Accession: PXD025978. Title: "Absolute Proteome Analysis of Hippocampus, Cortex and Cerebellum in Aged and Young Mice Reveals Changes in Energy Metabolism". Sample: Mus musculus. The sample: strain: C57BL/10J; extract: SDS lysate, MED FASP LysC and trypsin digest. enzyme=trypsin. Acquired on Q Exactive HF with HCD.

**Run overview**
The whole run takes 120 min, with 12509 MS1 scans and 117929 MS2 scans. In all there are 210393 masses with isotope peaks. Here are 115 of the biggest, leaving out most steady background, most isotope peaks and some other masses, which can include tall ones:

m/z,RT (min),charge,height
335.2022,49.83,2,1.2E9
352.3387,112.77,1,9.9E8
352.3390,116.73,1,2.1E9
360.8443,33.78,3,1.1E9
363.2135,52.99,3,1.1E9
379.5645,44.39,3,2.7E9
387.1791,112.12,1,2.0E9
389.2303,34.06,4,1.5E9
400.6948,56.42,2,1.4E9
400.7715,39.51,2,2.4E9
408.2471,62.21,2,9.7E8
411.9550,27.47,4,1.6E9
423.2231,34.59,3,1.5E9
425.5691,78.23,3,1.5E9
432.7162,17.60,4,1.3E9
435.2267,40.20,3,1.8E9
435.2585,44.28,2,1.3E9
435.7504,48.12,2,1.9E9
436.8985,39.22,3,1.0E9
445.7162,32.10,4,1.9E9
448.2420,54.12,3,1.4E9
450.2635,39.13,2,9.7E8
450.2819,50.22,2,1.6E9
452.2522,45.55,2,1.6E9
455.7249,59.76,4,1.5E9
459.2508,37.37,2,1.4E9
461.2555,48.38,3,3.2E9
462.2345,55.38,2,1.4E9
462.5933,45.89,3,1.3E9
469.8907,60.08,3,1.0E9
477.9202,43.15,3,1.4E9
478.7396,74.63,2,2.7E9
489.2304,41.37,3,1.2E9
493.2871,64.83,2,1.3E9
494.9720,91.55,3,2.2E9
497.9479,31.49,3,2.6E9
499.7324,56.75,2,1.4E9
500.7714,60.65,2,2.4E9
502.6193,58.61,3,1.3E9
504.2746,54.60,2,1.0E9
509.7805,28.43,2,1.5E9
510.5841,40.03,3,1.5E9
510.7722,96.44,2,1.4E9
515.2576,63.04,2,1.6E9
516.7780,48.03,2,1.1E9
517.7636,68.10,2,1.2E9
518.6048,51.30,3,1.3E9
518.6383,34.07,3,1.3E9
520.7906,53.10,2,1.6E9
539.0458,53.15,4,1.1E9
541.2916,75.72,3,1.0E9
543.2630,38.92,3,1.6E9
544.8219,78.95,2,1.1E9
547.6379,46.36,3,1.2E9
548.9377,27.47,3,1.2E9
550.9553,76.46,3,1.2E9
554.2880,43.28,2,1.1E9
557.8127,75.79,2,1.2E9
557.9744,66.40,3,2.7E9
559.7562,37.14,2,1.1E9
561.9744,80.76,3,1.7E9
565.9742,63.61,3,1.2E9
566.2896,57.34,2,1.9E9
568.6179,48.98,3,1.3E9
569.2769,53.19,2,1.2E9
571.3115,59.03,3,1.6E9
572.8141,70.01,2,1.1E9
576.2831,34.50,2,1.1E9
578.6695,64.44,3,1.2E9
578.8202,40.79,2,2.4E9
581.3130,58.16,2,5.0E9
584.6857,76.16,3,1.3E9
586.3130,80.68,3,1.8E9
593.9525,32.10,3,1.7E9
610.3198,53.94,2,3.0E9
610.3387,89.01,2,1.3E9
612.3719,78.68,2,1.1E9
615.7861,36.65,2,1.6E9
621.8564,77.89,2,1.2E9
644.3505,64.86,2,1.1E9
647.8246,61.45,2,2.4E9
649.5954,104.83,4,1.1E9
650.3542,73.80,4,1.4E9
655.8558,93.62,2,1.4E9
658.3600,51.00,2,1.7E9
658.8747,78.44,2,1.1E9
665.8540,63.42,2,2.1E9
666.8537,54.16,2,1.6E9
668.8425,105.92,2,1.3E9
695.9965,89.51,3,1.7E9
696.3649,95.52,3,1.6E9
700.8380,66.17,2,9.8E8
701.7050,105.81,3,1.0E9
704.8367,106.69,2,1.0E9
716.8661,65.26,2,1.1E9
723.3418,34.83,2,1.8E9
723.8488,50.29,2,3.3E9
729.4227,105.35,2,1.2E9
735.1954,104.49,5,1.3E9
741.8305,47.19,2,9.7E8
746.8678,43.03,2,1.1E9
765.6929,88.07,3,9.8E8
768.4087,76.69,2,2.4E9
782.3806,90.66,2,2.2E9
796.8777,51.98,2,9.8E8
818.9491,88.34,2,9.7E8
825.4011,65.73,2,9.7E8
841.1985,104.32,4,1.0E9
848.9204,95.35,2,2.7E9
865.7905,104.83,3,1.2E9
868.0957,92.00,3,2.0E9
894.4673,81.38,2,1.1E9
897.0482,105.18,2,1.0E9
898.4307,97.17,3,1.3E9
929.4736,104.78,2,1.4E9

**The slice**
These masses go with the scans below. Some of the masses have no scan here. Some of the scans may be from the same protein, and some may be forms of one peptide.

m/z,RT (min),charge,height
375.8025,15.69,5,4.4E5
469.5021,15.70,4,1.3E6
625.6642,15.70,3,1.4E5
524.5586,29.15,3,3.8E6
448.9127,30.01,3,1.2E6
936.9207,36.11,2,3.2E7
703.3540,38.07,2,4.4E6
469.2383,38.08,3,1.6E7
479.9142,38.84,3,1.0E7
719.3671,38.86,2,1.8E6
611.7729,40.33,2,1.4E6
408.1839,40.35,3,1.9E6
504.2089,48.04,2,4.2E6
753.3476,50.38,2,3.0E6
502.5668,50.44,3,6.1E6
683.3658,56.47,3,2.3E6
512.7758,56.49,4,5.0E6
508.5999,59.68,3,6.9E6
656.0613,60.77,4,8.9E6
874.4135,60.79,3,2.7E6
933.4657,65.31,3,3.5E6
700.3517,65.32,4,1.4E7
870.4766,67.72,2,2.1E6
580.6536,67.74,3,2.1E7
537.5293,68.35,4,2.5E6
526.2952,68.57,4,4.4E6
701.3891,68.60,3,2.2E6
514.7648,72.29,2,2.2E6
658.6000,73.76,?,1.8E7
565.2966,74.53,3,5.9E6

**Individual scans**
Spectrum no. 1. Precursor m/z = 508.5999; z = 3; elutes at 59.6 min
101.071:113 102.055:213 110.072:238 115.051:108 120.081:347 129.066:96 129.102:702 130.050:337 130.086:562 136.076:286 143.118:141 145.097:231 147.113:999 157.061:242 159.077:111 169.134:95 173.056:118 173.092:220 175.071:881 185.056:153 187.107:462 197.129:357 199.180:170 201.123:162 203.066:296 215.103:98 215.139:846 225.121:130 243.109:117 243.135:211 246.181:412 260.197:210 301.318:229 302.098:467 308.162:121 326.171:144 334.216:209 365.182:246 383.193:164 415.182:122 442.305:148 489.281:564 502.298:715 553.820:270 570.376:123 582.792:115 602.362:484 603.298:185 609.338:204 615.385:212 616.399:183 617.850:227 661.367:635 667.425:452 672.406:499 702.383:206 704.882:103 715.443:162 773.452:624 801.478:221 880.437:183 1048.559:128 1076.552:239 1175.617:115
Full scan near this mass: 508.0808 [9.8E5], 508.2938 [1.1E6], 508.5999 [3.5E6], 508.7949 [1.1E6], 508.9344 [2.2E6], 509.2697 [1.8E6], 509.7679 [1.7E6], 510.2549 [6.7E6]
ID: DSSQTPRFYPVVK [99%]
Source protein: La-related protein 1 (Larp1, Q6ZQ58)
Assigned peaks:
  147.11 y1+
  246.18 y2+
  442.31 y4+
  553.82 y9++
  617.85 y10++
  661.37 y11++
  704.88 y12++
  203.07 b2+
  129.10 y1-H2O+
  130.09 y1-NH3+
  609.34 y10-NH3++
  185.06 b2-H2O+
  175.07 a2+
  101.07 Q immonium
  120.08 F immonium
  136.08 Y immonium
Probable co-eluting peptide: DGEIIGLSGR, 2+, precursor 508.77. Ions: b2+ 173.06, b3+ 302.10, b4+ 415.18, y5+ 489.28, y6+ 602.36, y7+ 715.44

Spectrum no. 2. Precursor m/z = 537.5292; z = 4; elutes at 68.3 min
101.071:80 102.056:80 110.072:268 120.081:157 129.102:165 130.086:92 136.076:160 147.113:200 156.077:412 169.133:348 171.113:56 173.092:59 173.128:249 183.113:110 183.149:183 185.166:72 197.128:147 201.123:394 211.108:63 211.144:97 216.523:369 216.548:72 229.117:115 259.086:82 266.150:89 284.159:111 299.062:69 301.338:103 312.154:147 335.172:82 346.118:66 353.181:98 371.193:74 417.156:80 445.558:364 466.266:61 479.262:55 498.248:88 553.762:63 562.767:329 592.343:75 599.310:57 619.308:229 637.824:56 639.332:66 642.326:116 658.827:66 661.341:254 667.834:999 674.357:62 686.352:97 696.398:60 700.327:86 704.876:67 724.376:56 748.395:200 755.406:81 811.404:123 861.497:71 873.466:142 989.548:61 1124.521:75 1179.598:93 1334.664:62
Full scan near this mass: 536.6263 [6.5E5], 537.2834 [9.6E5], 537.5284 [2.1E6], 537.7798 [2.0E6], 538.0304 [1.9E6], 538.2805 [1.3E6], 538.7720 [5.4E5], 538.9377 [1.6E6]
ID: EVTPVSSIPIETHRALASCH [99%]
Source protein: Endoplasmic reticulum transmembrane helix translocase (Atp13a1, Q9EPE9)
Assigned peaks:
  156.08 y1+
  259.09 y2+
  346.12 y3+
  417.16 y4+
  498.25 y9++
  1124.52 y10+
  562.77 y10++
  619.31 y11++
  1334.66 y12+
  667.83 y12++
  445.56 y12+++
  724.38 y13++
  811.40 y15++
  229.12 b2+
  553.76 y10-H2O++
  658.83 y12-H2O++
  211.11 b2-H2O+
  312.15 b3-H2O+
  102.06 a1+
  201.12 a2+
  169.13 int PV-CO
  183.15 int IP-CO
  197.13 int PV
  211.14 int IP
  266.15 int PVS-H2O
  284.16 int PVS
  371.19 int PVSS
  110.07 H immonium

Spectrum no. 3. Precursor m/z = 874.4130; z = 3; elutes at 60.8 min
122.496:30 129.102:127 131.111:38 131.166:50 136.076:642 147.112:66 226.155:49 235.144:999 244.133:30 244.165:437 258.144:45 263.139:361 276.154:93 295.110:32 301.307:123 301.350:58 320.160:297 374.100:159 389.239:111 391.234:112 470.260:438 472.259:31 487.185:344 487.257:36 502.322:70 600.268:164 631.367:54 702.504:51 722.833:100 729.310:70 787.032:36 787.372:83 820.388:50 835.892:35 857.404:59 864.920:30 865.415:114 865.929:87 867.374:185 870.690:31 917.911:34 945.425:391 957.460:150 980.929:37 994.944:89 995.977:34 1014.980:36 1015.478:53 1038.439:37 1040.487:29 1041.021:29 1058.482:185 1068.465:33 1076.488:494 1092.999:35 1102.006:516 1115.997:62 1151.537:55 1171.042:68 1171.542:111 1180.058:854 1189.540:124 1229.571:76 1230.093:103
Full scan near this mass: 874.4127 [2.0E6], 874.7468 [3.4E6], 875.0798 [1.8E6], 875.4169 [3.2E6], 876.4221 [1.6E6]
ID: YVGVSSDSVGGFRYNERYDPEPK [99%]
Source protein: Clathrin interactor 1 (Clint1, Q99KN9)
Assigned peaks:
  147.11 y1+
  244.17 y2+
  470.26 y4+
  835.89 y13++
  957.46 y16++
  1014.98 y17++
  1058.48 y18++
  1102.01 y19++
  1151.54 y20++
  1180.06 y21++
  787.03 y21+++
  263.14 b2+
  320.16 b3+
  1076.49 b19++
  1189.54 b21++
  129.10 y1-H2O+
  226.16 y2-H2O+
  1015.48 y8-H2O+
  1093.00 y19-H2O++
  1171.04 y21-H2O++
  1171.54 y21-NH3++
  235.14 a2+
  136.08 Y immonium
  787.37 y21+++ isotope

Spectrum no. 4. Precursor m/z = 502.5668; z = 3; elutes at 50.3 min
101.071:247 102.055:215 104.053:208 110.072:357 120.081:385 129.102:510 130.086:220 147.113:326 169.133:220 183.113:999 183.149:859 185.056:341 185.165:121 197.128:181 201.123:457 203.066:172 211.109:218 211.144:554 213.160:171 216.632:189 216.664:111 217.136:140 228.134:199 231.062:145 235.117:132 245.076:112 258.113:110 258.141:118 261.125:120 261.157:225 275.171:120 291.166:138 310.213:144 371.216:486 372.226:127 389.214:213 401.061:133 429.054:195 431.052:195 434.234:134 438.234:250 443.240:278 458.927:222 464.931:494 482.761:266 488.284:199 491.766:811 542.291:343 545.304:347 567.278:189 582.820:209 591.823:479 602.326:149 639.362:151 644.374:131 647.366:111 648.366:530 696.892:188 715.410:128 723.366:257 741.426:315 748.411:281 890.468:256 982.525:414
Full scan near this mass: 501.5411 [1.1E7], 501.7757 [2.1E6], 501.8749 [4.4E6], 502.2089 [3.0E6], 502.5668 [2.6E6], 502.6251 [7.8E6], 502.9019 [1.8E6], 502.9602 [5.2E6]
ID: DDSNHTIGVEFGSK [90%]
Source protein: Ras-related protein Rab-4A (Rab4a, P56371)
Assigned peaks:
  147.11 y1+
  291.17 y3+
  438.23 y4+
  567.28 y5+
  723.37 y7+
  231.06 b2+
  129.10 y1-H2O+
  130.09 y1-NH3+
  211.11 y4-NH3++
  203.07 a2+
  102.06 E immonium
  110.07 H immonium
  120.08 F immonium

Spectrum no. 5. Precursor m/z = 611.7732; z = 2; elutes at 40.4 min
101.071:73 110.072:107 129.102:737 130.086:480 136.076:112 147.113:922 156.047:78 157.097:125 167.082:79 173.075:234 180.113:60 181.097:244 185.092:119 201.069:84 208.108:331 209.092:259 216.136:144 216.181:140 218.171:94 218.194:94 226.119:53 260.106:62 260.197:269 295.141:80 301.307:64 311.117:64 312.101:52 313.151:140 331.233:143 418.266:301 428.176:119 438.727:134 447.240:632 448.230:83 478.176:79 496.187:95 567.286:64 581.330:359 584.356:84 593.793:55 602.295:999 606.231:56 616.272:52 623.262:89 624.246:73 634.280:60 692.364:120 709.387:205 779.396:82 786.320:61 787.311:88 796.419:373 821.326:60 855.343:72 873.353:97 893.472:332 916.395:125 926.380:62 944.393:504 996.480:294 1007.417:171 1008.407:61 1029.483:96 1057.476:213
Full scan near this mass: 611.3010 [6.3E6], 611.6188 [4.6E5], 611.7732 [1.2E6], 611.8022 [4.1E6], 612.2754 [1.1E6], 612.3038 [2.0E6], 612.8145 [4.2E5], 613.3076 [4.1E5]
ID: SKWDEEWDK [90%]
Source protein: Clathrin interactor 1 (Clint1, Q99KN9)
Assigned peaks:
  147.11 y1+
  821.33 y6+
  1007.42 y7+
  216.14 b2+
  129.10 y1-H2O+
  130.09 y1-NH3+
  944.39 b7-NH3+
Probable co-eluting peptide: QPCPSQYSAIK, 2+, precursor 611.30. Ions: b2+ 226.12, y2+ 260.20, y3+ 331.23, y4+ 418.27, y5+ 581.33, y6+ 709.39, y7+ 796.42, y8+ 893.47, y9+ 996.48

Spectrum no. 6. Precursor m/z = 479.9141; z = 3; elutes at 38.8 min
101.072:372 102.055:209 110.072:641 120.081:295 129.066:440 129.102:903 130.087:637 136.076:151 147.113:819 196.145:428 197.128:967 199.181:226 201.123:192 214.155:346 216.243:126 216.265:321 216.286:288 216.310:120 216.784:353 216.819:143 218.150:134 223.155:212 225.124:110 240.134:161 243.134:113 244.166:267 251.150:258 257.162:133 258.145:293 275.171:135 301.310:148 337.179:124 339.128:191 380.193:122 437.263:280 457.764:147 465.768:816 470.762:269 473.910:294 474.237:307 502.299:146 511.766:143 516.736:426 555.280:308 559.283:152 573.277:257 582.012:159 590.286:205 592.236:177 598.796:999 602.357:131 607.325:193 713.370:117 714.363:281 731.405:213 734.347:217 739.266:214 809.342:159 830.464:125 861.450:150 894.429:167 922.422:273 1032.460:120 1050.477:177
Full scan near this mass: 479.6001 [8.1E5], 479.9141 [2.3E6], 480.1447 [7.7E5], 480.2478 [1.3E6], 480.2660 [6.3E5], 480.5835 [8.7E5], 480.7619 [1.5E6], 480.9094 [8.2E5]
ID: QISSNRCFGGLQK [99%]
Source protein: S-formylglutathione hydrolase (Esd, Q9R0P3)
Assigned peaks:
  147.11 y1+
  275.17 y2+
  502.30 y5+
  511.77 y9++
  555.28 y10++
  598.80 y11++
  1050.48 b10+
  129.10 y1-H2O+
  130.09 y1-NH3+
  257.16 y2-H2O+
  258.15 y2-NH3+
  590.29 y11-NH3++
  225.12 b2-NH3+
  1032.46 b10-H2O+
  516.74 b10-H2O++
  573.28 b11-H2O++
  101.07 a1+
  214.16 a2+
  473.91 precursor-H2O+++
  474.24 precursor-NH3+++
  120.08 F immonium

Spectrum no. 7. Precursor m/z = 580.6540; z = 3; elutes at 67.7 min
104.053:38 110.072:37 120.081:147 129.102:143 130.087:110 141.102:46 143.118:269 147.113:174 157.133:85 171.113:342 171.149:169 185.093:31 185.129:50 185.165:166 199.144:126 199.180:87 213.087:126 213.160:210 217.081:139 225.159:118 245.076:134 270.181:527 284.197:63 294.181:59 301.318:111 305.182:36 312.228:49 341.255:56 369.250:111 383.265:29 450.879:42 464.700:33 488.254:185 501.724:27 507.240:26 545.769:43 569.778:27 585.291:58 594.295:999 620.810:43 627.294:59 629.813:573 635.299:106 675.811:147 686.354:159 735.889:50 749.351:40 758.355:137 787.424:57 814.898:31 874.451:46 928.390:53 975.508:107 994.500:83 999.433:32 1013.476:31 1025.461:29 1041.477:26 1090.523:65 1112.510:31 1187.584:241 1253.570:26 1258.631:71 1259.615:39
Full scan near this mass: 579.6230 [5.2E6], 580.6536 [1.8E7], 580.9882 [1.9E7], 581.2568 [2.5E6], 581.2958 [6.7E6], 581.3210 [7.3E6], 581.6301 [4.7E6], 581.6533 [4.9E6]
ID: GLVVIAPDTSPRGCNIK [99%]
Source protein: S-formylglutathione hydrolase (Esd, Q9R0P3)
Assigned peaks:
  147.11 y1+
  787.42 y7+
  874.45 y8+
  975.51 y9+
  488.25 y9++
  1090.52 y10+
  545.77 y10++
  1187.58 y11+
  594.30 y11++
  1258.63 y12+
  629.81 y12++
  686.35 y13++
  735.89 y14++
  171.11 b2+
  270.18 b3+
  369.25 b4+
  129.10 y1-H2O+
  130.09 y1-NH3+
  585.29 y11-H2O++
  620.81 y12-H2O++
  143.12 a2+
  341.26 a4+
  157.13 int IA-CO
  171.15 int VV-CO
  185.09 int SP
  185.13 int IA
  185.17 int LV-CO
  199.14 int VV
  213.09 int PD
  213.16 int LV
  217.08 int DT
  284.20 int VIA
  312.23 int LVV
  383.27 int VVIA

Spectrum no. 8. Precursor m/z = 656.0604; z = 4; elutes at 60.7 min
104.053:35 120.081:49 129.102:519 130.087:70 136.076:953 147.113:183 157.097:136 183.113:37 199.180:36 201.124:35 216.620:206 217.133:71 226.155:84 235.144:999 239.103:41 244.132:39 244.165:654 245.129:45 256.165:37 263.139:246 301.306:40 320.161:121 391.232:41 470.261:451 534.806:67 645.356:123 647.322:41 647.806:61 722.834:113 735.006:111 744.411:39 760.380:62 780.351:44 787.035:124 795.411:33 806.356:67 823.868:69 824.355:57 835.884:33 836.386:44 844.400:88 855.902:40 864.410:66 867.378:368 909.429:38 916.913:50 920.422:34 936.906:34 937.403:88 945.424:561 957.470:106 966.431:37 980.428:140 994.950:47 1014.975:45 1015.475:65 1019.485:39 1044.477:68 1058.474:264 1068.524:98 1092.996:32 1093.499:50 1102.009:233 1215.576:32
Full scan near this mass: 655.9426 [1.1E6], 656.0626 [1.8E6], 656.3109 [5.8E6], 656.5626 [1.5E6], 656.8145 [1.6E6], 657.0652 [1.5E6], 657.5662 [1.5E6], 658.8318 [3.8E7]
The same neutral mass as scan 3, in a different charge state and at about the same time. Recurring here: scan 3's b2+, b3+, y1+, y2+, y4+, y17++, y19++ and y21+++.
ID: YVGVSSDSVGGFRYNERYDPEPK [99%]
Source protein: Clathrin interactor 1 (Clint1, Q99KN9)
Assigned peaks:
  147.11 y1+
  244.17 y2+
  470.26 y4+
  864.41 y14++
  1014.98 y17++
  1102.01 y19++
  735.01 y19+++
  787.04 y21+++
  263.14 b2+
  320.16 b3+
  129.10 y1-H2O+
  130.09 y1-NH3+
  226.16 y2-H2O+
  1015.48 y8-H2O+
  855.90 y14-NH3++
  1093.00 y19-H2O++
  1093.50 y19-NH3++
  245.13 b2-H2O+
  647.81 b13-NH3++
  235.14 a2+
  157.10 int VG
  256.17 int VGV
  120.08 F immonium
  136.08 Y immonium

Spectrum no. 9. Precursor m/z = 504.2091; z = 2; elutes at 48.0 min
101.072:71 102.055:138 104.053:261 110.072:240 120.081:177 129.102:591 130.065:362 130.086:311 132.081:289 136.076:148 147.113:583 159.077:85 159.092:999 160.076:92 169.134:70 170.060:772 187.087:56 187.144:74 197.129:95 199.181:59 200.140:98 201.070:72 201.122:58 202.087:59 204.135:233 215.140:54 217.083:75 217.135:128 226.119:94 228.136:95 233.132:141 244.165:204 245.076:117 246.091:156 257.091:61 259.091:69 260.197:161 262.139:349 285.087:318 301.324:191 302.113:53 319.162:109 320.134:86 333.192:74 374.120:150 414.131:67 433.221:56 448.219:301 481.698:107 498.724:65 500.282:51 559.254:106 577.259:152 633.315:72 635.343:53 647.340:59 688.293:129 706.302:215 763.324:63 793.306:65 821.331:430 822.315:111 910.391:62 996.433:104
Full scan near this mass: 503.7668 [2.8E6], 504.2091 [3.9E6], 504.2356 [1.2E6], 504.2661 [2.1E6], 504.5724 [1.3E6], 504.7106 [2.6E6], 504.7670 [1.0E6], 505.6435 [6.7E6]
ID: WDEEWDK [99%]
Source protein: Clathrin interactor 1 (Clint1, Q99KN9)
Assigned peaks:
  147.11 y1+
  262.14 y2+
  448.22 y3+
  577.26 y4+
  706.30 y5+
  821.33 y6+
  302.11 b2+
  129.10 y1-H2O+
  130.09 y1-NH3+
  559.25 y4-H2O+
  688.29 y5-H2O+
  374.12 int DEE
  102.06 E immonium
  159.09 W immonium

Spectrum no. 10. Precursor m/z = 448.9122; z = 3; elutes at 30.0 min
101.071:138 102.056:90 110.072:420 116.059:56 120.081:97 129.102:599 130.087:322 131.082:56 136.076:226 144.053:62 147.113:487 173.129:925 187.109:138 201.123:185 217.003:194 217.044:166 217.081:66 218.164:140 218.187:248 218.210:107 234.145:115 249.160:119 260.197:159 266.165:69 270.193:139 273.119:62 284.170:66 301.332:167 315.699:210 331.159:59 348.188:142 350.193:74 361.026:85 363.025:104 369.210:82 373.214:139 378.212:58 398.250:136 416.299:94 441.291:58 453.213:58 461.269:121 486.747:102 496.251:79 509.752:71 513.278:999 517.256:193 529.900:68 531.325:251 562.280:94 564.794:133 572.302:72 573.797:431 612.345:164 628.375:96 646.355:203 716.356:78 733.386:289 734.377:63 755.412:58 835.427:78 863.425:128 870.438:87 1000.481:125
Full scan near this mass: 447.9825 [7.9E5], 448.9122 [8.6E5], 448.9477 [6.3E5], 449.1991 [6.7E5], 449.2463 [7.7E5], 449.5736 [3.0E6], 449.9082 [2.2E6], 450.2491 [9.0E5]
ID: RLQDVSGQLNSK [99%]
Source protein: Bromodomain-containing protein 3 (Brd3, Q8K2F0)
Assigned peaks:
  147.11 y1+
  234.15 y2+
  348.19 y3+
  461.27 y4+
  646.36 y6+
  733.39 y7+
  270.19 b2+
  398.25 b3+
  513.28 b4+
  612.35 b5+
  350.19 b6++
  129.10 y1-H2O+
  130.09 y1-NH3+
  331.16 y3-NH3+
  572.30 y5-NH3+
  716.36 y7-NH3+
  496.25 b4-NH3+
  273.12 int SGQ
  101.07 Q immonium

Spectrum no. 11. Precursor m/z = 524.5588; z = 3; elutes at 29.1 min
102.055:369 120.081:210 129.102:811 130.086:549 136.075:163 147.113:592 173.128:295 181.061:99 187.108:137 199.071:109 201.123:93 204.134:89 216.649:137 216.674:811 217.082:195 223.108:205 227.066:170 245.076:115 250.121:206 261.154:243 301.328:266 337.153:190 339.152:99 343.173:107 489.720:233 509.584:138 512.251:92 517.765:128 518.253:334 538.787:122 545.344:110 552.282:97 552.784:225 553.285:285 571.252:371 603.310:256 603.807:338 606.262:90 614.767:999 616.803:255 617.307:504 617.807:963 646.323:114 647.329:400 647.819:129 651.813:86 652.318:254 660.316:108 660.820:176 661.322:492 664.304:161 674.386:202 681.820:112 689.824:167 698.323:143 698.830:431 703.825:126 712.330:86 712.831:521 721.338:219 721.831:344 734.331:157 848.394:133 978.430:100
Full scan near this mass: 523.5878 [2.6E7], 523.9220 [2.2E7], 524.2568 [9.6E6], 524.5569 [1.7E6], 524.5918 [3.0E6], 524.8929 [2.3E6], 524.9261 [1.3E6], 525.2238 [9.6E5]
ID: EDVSYEERACEGGK [99%]
Source protein: Heme-binding protein 1 (Hebp1, Q9R257)
Assigned peaks:
  147.11 y1+
  204.13 y2+
  261.15 y3+
  978.43 y9+
  489.72 y9++
  571.25 y10++
  614.77 y11++
  664.30 y12++
  245.08 b2+
  129.10 y1-H2O+
  130.09 y1-NH3+
  187.11 y2-NH3+
  606.26 y11-NH3++
  227.07 b2-H2O+
  102.06 a1+
  217.08 a2+
  136.08 Y immonium

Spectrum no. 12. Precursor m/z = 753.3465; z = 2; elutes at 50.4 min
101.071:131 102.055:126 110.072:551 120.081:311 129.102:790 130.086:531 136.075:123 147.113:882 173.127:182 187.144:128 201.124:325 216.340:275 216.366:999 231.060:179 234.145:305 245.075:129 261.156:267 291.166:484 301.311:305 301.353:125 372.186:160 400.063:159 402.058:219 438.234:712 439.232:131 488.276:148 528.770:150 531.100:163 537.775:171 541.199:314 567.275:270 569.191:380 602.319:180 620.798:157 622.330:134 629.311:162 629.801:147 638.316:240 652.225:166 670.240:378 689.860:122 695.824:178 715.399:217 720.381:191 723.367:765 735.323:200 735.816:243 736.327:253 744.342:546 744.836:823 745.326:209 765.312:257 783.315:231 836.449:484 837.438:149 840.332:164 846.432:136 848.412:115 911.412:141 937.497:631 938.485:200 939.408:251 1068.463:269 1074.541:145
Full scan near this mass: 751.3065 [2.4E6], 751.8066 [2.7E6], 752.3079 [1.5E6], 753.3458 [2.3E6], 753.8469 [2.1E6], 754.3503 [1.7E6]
Same neutral mass as scan 4, in a different charge state and at about the same time. The peaks in common include that scan's b2+, y1+, y3+, y4+, y5+ and y7+.
ID: DDSNHTIGVEFGSK [99%]
Source protein: Ras-related protein Rab-4A (Rab4a, P56371)
Assigned peaks:
  147.11 y1+
  234.15 y2+
  291.17 y3+
  438.23 y4+
  567.28 y5+
  723.37 y7+
  836.45 y8+
  937.50 y9+
  1074.54 y10+
  537.78 y10++
  638.32 y12++
  695.82 y13++
  231.06 b2+
  569.19 b5+
  670.24 b6+
  783.32 b7+
  840.33 b8+
  939.41 b9+
  1068.46 b10+
  129.10 y1-H2O+
  130.09 y1-NH3+
  528.77 y10-H2O++
  629.31 y12-H2O++
  629.80 y12-NH3++
  652.23 b6-H2O+
  765.31 b7-H2O+
  541.20 a5+
  911.41 a9+
  744.34 precursor-H2O++
  744.84 precursor-NH3++
  102.06 E immonium
  110.07 H immonium
  120.08 F immonium

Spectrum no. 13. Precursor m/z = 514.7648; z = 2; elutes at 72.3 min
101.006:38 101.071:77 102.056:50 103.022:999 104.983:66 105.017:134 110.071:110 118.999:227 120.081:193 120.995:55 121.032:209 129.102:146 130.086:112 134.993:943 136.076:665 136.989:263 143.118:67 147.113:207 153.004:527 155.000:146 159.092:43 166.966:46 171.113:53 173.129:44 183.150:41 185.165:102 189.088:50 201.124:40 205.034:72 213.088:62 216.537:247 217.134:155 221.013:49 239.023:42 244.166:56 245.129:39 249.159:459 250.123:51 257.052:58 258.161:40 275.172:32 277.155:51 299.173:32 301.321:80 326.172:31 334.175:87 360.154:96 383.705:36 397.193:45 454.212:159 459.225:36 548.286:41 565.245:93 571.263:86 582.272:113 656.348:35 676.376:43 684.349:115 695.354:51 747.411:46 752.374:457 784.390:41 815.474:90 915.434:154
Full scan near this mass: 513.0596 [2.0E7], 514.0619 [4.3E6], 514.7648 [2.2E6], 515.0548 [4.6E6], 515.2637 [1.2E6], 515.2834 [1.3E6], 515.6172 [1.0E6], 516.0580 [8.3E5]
ID: LYGIQGFCK [99%]
Source protein: GrpE protein homolog 1, mitochondrial (Grpel1, Q99LP6)
Assigned peaks:
  147.11 y1+
  250.12 y2+
  397.19 y3+
  454.21 y4+
  582.27 y5+
  695.35 y6+
  752.37 y7+
  915.43 y8+
  277.16 b2+
  334.18 b3+
  129.10 y1-H2O+
  130.09 y1-NH3+
  565.25 y5-NH3+
  249.16 a2+
  299.17 int GIQ
  101.07 Q immonium
  120.08 F immonium
  136.08 Y immonium

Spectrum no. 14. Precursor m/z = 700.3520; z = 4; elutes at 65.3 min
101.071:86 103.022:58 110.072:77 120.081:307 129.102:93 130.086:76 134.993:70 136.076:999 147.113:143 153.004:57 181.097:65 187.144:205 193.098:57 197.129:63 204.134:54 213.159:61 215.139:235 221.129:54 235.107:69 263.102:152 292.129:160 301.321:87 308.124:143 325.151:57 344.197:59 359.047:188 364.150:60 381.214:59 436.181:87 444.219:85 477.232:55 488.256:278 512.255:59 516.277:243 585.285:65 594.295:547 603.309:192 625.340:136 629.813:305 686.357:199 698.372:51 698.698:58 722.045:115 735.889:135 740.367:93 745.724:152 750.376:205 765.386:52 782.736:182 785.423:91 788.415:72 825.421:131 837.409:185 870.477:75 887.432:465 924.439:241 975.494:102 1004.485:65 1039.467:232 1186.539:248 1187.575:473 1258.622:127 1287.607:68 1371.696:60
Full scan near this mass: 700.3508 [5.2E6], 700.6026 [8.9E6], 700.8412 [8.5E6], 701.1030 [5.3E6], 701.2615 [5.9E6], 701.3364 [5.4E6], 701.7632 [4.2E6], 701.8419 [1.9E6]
Compared with scan 7, the neutral mass is about 1058.44 Da heavier. Shared peaks include scan 7's y1+, y9++, y11+, y11++, y12+, y12++, y13++ and y14++.
ID: SGYQQAASEHGLVVIAPDTSPRGCNIK [99%]
Source protein: S-formylglutathione hydrolase (Esd, Q9R0P3)
Assigned peaks:
  147.11 y1+
  488.26 y9++
  1187.58 y11+
  594.30 y11++
  1258.62 y12+
  629.81 y12++
  1371.70 y13+
  686.36 y13++
  735.89 y14++
  785.42 y15++
  870.48 y17++
  722.05 y21+++
  745.72 y22+++
  788.42 y23+++
  308.12 b3+
  436.18 b4+
  129.10 y1-H2O+
  130.09 y1-NH3+
  585.29 y11-H2O++
  213.16 int LV
  292.13 int YQ
  101.07 Q immonium
  110.07 H immonium
  136.08 Y immonium
Probable co-eluting peptide: LTFDSSFSPNTGK, 2+, precursor 700.83. Ions: y2+ 204.13, b2+ 215.14, b4+ 477.23, y5+ 516.28, y6+ 603.31, y7+ 750.38, y8+ 837.41, y9+ 924.44, y10+ 1039.47, y11+ 1186.54

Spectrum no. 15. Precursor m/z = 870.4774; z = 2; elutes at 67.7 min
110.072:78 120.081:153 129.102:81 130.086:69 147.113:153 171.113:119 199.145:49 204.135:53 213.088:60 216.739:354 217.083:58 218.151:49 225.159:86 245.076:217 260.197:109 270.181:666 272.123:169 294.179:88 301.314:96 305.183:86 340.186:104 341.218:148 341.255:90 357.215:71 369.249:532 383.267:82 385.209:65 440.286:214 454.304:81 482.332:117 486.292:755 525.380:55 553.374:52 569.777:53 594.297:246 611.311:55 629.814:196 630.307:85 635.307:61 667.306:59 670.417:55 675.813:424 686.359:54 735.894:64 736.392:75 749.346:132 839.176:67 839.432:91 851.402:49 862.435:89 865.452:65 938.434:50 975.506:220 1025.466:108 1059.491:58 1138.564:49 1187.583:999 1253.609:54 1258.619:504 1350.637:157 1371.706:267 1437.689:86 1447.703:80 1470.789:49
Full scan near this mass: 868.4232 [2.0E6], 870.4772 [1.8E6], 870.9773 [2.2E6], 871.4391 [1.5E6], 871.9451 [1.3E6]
Same neutral mass as scan 7, at another charge and at about the same time. The peaks in common include scan 7's y1+, y9+, y11+, y11++, y12+, y12++, y13++ and y14++.
ID: GLVVIAPDTSPRGCNIK [99%]
Source protein: S-formylglutathione hydrolase (Esd, Q9R0P3)
Assigned peaks:
  147.11 y1+
  260.20 y2+
  975.51 y9+
  1187.58 y11+
  594.30 y11++
  1258.62 y12+
  629.81 y12++
  1371.71 y13+
  686.36 y13++
  735.89 y14++
  171.11 b2+
  270.18 b3+
  369.25 b4+
  482.33 b5+
  553.37 b6+
  129.10 y1-H2O+
  130.09 y1-NH3+
  357.22 y3-NH3+
  341.26 a4+
  525.38 a6+
  199.15 int VV
  213.09 int PD
  217.08 int DT
  383.27 int VVIA
  736.39 y14++ isotope

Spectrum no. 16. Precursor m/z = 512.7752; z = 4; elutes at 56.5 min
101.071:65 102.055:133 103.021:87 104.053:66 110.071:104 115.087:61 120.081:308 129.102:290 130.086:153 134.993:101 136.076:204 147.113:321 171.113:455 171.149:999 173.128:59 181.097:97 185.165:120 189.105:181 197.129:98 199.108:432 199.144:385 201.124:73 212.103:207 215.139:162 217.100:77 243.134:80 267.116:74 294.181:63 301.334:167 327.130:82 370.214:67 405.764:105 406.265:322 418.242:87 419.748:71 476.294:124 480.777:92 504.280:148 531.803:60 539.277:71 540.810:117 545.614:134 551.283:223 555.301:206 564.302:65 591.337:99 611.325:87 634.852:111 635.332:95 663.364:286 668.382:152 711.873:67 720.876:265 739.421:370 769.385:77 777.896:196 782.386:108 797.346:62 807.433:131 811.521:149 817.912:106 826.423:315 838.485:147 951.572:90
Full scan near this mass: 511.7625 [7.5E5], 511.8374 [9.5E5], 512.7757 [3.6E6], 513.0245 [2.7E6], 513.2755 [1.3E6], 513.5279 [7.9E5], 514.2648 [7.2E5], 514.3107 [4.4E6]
ID: VVPTPNN(+0.98)GSTELVALHRDK [98%]
Source protein: Endoplasmic reticulum transmembrane helix translocase (Atp13a1, Q9EPE9)
Assigned peaks:
  147.11 y1+
  418.24 y3+
  555.30 y4+
  668.38 y5+
  739.42 y6+
  370.21 y6++
  838.49 y7+
  419.75 y7++
  951.57 y8+
  476.29 y8++
  540.81 y9++
  591.34 y10++
  634.85 y11++
  663.36 y12++
  720.88 y13++
  777.90 y14++
  826.42 y15++
  551.28 y15+++
  199.14 b2+
  129.10 y1-H2O+
  130.09 y1-NH3+
  531.80 y9-H2O++
  711.87 y13-H2O++
  769.39 y14-NH3++
  817.91 y15-NH3++
  171.15 a2+
  171.11 int VA
  181.10 int PT-H2O
  197.13 int VP
  199.11 int PT
  212.10 int PN
  215.14 int EL-CO
  243.13 int EL
  327.13 int PNN(+0.98)
  102.06 E immonium
  110.07 H immonium

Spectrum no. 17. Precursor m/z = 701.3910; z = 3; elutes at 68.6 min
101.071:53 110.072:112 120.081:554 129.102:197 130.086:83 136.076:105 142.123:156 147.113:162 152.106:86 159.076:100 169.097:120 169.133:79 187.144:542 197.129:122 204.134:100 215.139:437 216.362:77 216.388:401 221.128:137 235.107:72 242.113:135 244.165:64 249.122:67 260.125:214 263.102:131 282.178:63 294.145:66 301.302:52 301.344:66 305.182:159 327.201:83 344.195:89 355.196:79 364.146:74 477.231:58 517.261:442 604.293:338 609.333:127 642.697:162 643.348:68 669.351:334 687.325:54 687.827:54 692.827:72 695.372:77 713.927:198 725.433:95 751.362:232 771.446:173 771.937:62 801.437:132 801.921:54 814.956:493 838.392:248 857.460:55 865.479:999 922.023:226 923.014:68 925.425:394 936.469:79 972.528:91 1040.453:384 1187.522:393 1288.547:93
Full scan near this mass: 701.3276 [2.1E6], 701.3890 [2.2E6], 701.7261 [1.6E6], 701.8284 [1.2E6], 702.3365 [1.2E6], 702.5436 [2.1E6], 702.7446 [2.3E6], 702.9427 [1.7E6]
ID: TGTLTSDSLVVRGVAGLRDGK [90%]
Source protein: Endoplasmic reticulum transmembrane helix translocase (Atp13a1, Q9EPE9)
Assigned peaks:
  147.11 y1+
  204.13 y2+
  713.93 y14++
  771.45 y15++
  814.96 y16++
  865.48 y17++
  922.02 y18++
  159.08 b2+
  260.13 b3+
  129.10 y1-H2O+
  130.09 y1-NH3+
  242.11 b3-H2O+
  355.20 b4-H2O+

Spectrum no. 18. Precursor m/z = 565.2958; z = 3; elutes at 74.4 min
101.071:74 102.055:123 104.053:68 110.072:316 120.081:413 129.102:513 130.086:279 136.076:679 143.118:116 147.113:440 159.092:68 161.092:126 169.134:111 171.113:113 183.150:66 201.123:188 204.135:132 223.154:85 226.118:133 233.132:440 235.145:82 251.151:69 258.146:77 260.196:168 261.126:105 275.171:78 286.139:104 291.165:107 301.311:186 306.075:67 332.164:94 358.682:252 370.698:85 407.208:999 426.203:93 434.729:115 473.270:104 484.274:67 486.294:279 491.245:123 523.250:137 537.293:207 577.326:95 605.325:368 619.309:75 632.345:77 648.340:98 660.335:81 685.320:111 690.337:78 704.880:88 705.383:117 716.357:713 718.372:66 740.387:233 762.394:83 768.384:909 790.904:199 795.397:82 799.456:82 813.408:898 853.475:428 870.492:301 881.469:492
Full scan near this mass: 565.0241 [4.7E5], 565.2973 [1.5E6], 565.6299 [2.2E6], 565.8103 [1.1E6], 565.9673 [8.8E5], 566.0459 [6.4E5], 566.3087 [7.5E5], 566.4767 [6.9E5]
ID: MRFAVYLPPQAESGK [99%]
Source protein: S-formylglutathione hydrolase (Esd, Q9R0P3)
Assigned peaks:
  147.11 y1+
  204.14 y2+
  291.17 y3+
  491.25 y5+
  619.31 y6+
  716.36 y7+
  358.68 y7++
  813.41 y8+
  407.21 y8++
  605.33 b5+
  768.38 b6+
  881.47 b7+
  129.10 y1-H2O+
  130.09 y1-NH3+
  795.40 y8-H2O+
  577.33 a5+
  740.39 a6+
  853.48 a7+
  143.12 int AV-CO
  171.11 int AV
  226.12 int PQ
  523.25 int PPQAE
  101.07 Q immonium
  102.06 E immonium
  104.05 M immonium
  120.08 F immonium
  136.08 Y immonium

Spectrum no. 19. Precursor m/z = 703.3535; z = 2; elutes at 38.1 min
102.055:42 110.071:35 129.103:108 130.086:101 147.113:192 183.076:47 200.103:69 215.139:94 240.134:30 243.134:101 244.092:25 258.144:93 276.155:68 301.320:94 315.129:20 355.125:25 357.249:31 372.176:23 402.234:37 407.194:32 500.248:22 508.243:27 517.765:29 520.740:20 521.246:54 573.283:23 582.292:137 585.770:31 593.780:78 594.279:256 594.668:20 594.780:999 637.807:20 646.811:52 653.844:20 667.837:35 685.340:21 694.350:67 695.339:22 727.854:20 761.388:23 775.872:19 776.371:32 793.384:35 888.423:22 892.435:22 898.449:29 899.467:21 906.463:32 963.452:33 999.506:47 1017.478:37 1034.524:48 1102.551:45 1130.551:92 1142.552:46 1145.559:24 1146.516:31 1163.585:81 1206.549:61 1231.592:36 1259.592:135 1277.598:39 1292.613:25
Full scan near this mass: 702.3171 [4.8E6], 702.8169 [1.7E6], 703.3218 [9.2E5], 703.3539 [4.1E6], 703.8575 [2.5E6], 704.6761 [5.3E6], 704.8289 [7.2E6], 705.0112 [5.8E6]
ID: LEEQLRETMEK [99%]
Source protein: GrpE protein homolog 1, mitochondrial (Grpel1, Q99LP6)
Assigned peaks:
  147.11 y1+
  276.16 y2+
  407.19 y3+
  508.24 y4+
  793.38 y6+
  906.46 y7+
  1034.52 y8+
  517.77 y8++
  1163.59 y9+
  582.29 y9++
  1292.61 y10+
  646.81 y10++
  243.13 b2+
  372.18 b3+
  898.45 b7+
  999.51 b8+
  1130.55 b9+
  1259.59 b10+
  129.10 y1-H2O+
  130.09 y1-NH3+
  258.14 y2-H2O+
  776.37 y6-NH3+
  1145.56 y9-H2O+
  573.28 y9-H2O++
  637.81 y10-H2O++
  215.14 a2+
  1102.55 a9+
  1231.59 a10+
  694.35 precursor-H2O++
  102.06 E immonium

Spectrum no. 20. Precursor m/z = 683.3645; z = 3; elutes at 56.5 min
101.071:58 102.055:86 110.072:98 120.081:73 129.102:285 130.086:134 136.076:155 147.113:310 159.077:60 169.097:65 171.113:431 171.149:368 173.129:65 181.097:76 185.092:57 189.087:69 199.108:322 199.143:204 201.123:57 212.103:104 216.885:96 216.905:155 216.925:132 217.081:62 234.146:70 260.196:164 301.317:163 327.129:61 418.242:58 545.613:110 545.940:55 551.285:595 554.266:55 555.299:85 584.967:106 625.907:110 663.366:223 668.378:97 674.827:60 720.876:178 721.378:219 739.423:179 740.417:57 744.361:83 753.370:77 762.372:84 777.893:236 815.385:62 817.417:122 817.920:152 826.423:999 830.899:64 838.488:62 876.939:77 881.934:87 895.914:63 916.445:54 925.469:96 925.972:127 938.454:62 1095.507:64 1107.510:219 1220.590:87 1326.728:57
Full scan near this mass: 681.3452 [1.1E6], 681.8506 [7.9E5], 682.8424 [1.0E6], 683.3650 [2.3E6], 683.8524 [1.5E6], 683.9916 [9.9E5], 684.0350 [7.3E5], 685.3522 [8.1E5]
The same neutral mass as scan 16, at another charge and at about the same time. Shared peaks include that scan's y4+, y5+, y6+, y7+, y12++, y13++, y14++ and y15++.
ID: VVPTPNN(+0.98)GSTELVALHRDK [98%]
Source protein: Endoplasmic reticulum transmembrane helix translocase (Atp13a1, Q9EPE9)
Assigned peaks:
  147.11 y1+
  418.24 y3+
  555.30 y4+
  668.38 y5+
  739.42 y6+
  838.49 y7+
  663.37 y12++
  720.88 y13++
  777.89 y14++
  826.42 y15++
  876.94 y16++
  584.97 y16+++
  925.47 y17++
  199.14 b2+
  129.10 y1-H2O+
  130.09 y1-NH3+
  817.42 y15-H2O++
  817.92 y15-NH3++
  762.37 b8-H2O+
  171.15 a2+
  171.11 int VA
  181.10 int PT-H2O
  189.09 int ST
  199.11 int PT
  212.10 int PN
  327.13 int PNN(+0.98)
  102.06 E immonium
  110.07 H immonium
  721.38 y13++ isotope
  925.97 y17++ isotope

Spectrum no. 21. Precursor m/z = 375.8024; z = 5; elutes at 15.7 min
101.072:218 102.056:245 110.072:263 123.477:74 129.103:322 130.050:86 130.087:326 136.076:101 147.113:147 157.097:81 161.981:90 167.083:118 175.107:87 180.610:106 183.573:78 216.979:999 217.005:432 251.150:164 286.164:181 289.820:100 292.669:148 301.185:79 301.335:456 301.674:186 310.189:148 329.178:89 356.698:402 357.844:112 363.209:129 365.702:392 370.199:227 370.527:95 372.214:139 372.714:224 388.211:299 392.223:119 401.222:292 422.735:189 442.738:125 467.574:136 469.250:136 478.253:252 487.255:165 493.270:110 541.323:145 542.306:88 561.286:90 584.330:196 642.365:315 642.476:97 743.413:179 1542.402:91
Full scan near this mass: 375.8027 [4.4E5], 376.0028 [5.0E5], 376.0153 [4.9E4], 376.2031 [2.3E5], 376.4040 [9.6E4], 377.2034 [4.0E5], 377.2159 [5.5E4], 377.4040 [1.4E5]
ID: HIHITQATETTTTRHK [99%]
Source protein: Clathrin interactor 1 (Clint1, Q99KN9)
Assigned peaks:
  147.11 y1+
  541.32 y4+
  642.37 y5+
  743.41 y6+
  372.21 y6++
  422.74 y7++
  487.26 y8++
  251.15 b2+
  388.21 b3+
  301.67 b5++
  365.70 b6++
  401.22 b7++
  129.10 y1-H2O+
  130.09 y1-NH3+
  363.21 y6-H2O++
  478.25 y8-H2O++
  370.20 b3-H2O+
  584.33 b5-H2O+
  292.67 b5-H2O++
  356.70 b6-H2O++
  442.74 b8-H2O++
  101.07 Q immonium
  102.06 E immonium
  110.07 H immonium

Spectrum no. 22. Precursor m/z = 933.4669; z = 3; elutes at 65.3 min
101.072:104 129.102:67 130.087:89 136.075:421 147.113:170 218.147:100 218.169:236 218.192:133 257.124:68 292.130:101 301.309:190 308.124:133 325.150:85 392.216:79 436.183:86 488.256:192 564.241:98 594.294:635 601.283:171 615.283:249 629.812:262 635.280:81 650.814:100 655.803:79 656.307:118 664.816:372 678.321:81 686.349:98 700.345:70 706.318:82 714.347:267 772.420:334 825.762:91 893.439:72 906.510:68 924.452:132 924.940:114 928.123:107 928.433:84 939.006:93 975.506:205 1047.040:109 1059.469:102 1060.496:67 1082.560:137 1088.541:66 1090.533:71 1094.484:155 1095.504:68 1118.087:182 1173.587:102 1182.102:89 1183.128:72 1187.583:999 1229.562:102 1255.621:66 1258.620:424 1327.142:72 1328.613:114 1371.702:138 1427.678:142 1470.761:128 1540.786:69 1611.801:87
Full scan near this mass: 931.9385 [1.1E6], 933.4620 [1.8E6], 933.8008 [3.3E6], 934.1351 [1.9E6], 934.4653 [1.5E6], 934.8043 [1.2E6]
Same neutral mass as scan 14, at another charge and at about the same time. The peaks in common include that scan's y1+, y9++, y11+, y11++, y12+, y12++, y13+ and y13++.
ID: SGYQQAASEHGLVVIAPDTSPRGCNIK [99%]
Source protein: S-formylglutathione hydrolase (Esd, Q9R0P3)
Assigned peaks:
  147.11 y1+
  975.51 y9+
  488.26 y9++
  1090.53 y10+
  1187.58 y11+
  594.29 y11++
  1258.62 y12+
  629.81 y12++
  1371.70 y13+
  686.35 y13++
  1470.76 y14+
  939.01 y18++
  1047.04 y20++
  1082.56 y21++
  1118.09 y22++
  1182.10 y23++
  308.12 b3+
  436.18 b4+
  564.24 b5+
  635.28 b6+
  706.32 b7+
  1229.56 b12+
  615.28 b12++
  1328.61 b13+
  664.82 b13++
  1427.68 b14+
  714.35 b14++
  1540.79 b15+
  1611.80 b16+
  129.10 y1-H2O+
  130.09 y1-NH3+
  1173.59 y23-NH3++
  655.80 b13-H2O++
  656.31 b13-NH3++
  678.32 a7+
  257.12 int QQ
  292.13 int YQ
  101.07 Q immonium
  136.08 Y immonium

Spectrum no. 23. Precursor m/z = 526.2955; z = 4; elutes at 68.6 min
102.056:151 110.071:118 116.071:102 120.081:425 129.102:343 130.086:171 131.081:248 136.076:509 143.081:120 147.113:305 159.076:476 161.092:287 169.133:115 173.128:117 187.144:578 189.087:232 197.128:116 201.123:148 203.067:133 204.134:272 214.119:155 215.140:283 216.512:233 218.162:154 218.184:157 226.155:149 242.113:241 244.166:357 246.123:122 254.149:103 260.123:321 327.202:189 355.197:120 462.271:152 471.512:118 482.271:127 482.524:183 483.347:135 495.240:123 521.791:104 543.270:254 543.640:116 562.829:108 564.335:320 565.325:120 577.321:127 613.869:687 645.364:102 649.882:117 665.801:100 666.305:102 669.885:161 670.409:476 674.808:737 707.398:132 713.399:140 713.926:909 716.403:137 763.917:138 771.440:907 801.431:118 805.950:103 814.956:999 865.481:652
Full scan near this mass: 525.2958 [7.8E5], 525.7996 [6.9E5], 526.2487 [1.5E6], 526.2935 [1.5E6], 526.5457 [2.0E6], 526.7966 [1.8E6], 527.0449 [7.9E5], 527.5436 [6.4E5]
Same neutral mass as scan 17, at another charge and at about the same time. Recurring here: scan 17's b2+, b3+, y1+, y2+, y14++, y15++, y16++ and y17++.
ID: TGTLTSDSLVVRGVAGLRDGK [99%]
Source protein: Endoplasmic reticulum transmembrane helix translocase (Atp13a1, Q9EPE9)
Assigned peaks:
  147.11 y1+
  204.13 y2+
  645.36 y6+
  716.40 y7+
  564.34 y11++
  613.87 y12++
  670.41 y13++
  713.93 y14++
  771.44 y15++
  814.96 y16++
  543.64 y16+++
  865.48 y17++
  577.32 y17+++
  159.08 b2+
  260.12 b3+
  129.10 y1-H2O+
  130.09 y1-NH3+
  242.11 b3-H2O+
  355.20 b4-H2O+
  543.27 b6-H2O+
  131.08 a2+
  521.79 precursor-H2O++++
  161.09 int TS-CO
  173.13 int SL-CO
  187.14 int TL-CO
  189.09 int TS
  197.13 int TL-H2O
  201.12 int SL
  203.07 int SD
  215.14 int TL

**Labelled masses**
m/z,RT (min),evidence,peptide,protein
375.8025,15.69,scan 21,HIHITQATETTTTRHK,Clint1
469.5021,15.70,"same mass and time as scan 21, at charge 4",HIHITQATETTTTRHK,Clint1
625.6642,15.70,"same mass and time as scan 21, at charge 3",HIHITQATETTTTRHK,Clint1
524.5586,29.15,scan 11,EDVSYEERACEGGK,Hebp1
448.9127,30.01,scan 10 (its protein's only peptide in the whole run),RLQDVSGQLNSK,Brd3 (rests on one peptide)
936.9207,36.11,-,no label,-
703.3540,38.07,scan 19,LEEQLRETMEK,Grpel1
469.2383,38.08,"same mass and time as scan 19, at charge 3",LEEQLRETMEK,Grpel1
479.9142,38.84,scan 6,QISSNRCFGGLQK,Esd
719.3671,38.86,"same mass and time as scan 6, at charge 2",QISSNRCFGGLQK,Esd
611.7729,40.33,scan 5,SKWDEEWDK,Clint1
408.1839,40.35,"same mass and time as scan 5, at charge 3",SKWDEEWDK,Clint1
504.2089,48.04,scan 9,WDEEWDK,Clint1
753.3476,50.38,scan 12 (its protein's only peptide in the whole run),DDSNHTIGVEFGSK,Rab4a (rests on one peptide)
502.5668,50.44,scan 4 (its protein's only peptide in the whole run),DDSNHTIGVEFGSK,Rab4a (rests on one peptide)
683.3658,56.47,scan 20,VVPTPNN(+0.98)GSTELVALHRDK,Atp13a1
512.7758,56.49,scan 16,VVPTPNN(+0.98)GSTELVALHRDK,Atp13a1
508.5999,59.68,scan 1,DSSQTPRFYPVVK,Larp1
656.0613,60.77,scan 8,YVGVSSDSVGGFRYNERYDPEPK,Clint1
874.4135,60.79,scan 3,YVGVSSDSVGGFRYNERYDPEPK,Clint1
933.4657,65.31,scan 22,SGYQQAASEHGLVVIAPDTSPRGCNIK,Esd
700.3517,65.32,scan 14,SGYQQAASEHGLVVIAPDTSPRGCNIK,Esd
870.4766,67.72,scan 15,GLVVIAPDTSPRGCNIK,Esd
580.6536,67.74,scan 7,GLVVIAPDTSPRGCNIK,Esd
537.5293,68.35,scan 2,EVTPVSSIPIETHRALASCH,Atp13a1
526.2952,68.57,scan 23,TGTLTSDSLVVRGVAGLRDGK,Atp13a1
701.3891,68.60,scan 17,TGTLTSDSLVVRGVAGLRDGK,Atp13a1
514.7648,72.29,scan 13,LYGIQGFCK,Grpel1
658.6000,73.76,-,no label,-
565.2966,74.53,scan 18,MRFAVYLPPQAESGK,Esd

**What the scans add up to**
- Scans 2, 16, 17, 20 and 23: 3 peptides of Endoplasmic reticulum transmembrane helix translocase (Atp13a1, Q9EPE9). These scans cover residues 141-159 and 532-572 of its 1200 residues.
- Scans 3, 5, 8, 9 and 21: 4 peptides of Clathrin interactor 1 (Clint1, Q99KN9). These scans cover residues 167-198 and 269-284 of its 631 residues.
- Scans 6, 7, 14, 15, 18 and 22: 4 peptides of S-formylglutathione hydrolase (Esd, Q9R0P3). These scans cover residues 5-17, 30-44 and 65-91 of its 282 residues.
- Scans 13 and 19: 2 peptides of GrpE protein homolog 1, mitochondrial (Grpel1, Q99LP6). These scans cover residues 67-77 and 101-109 of its 217 residues.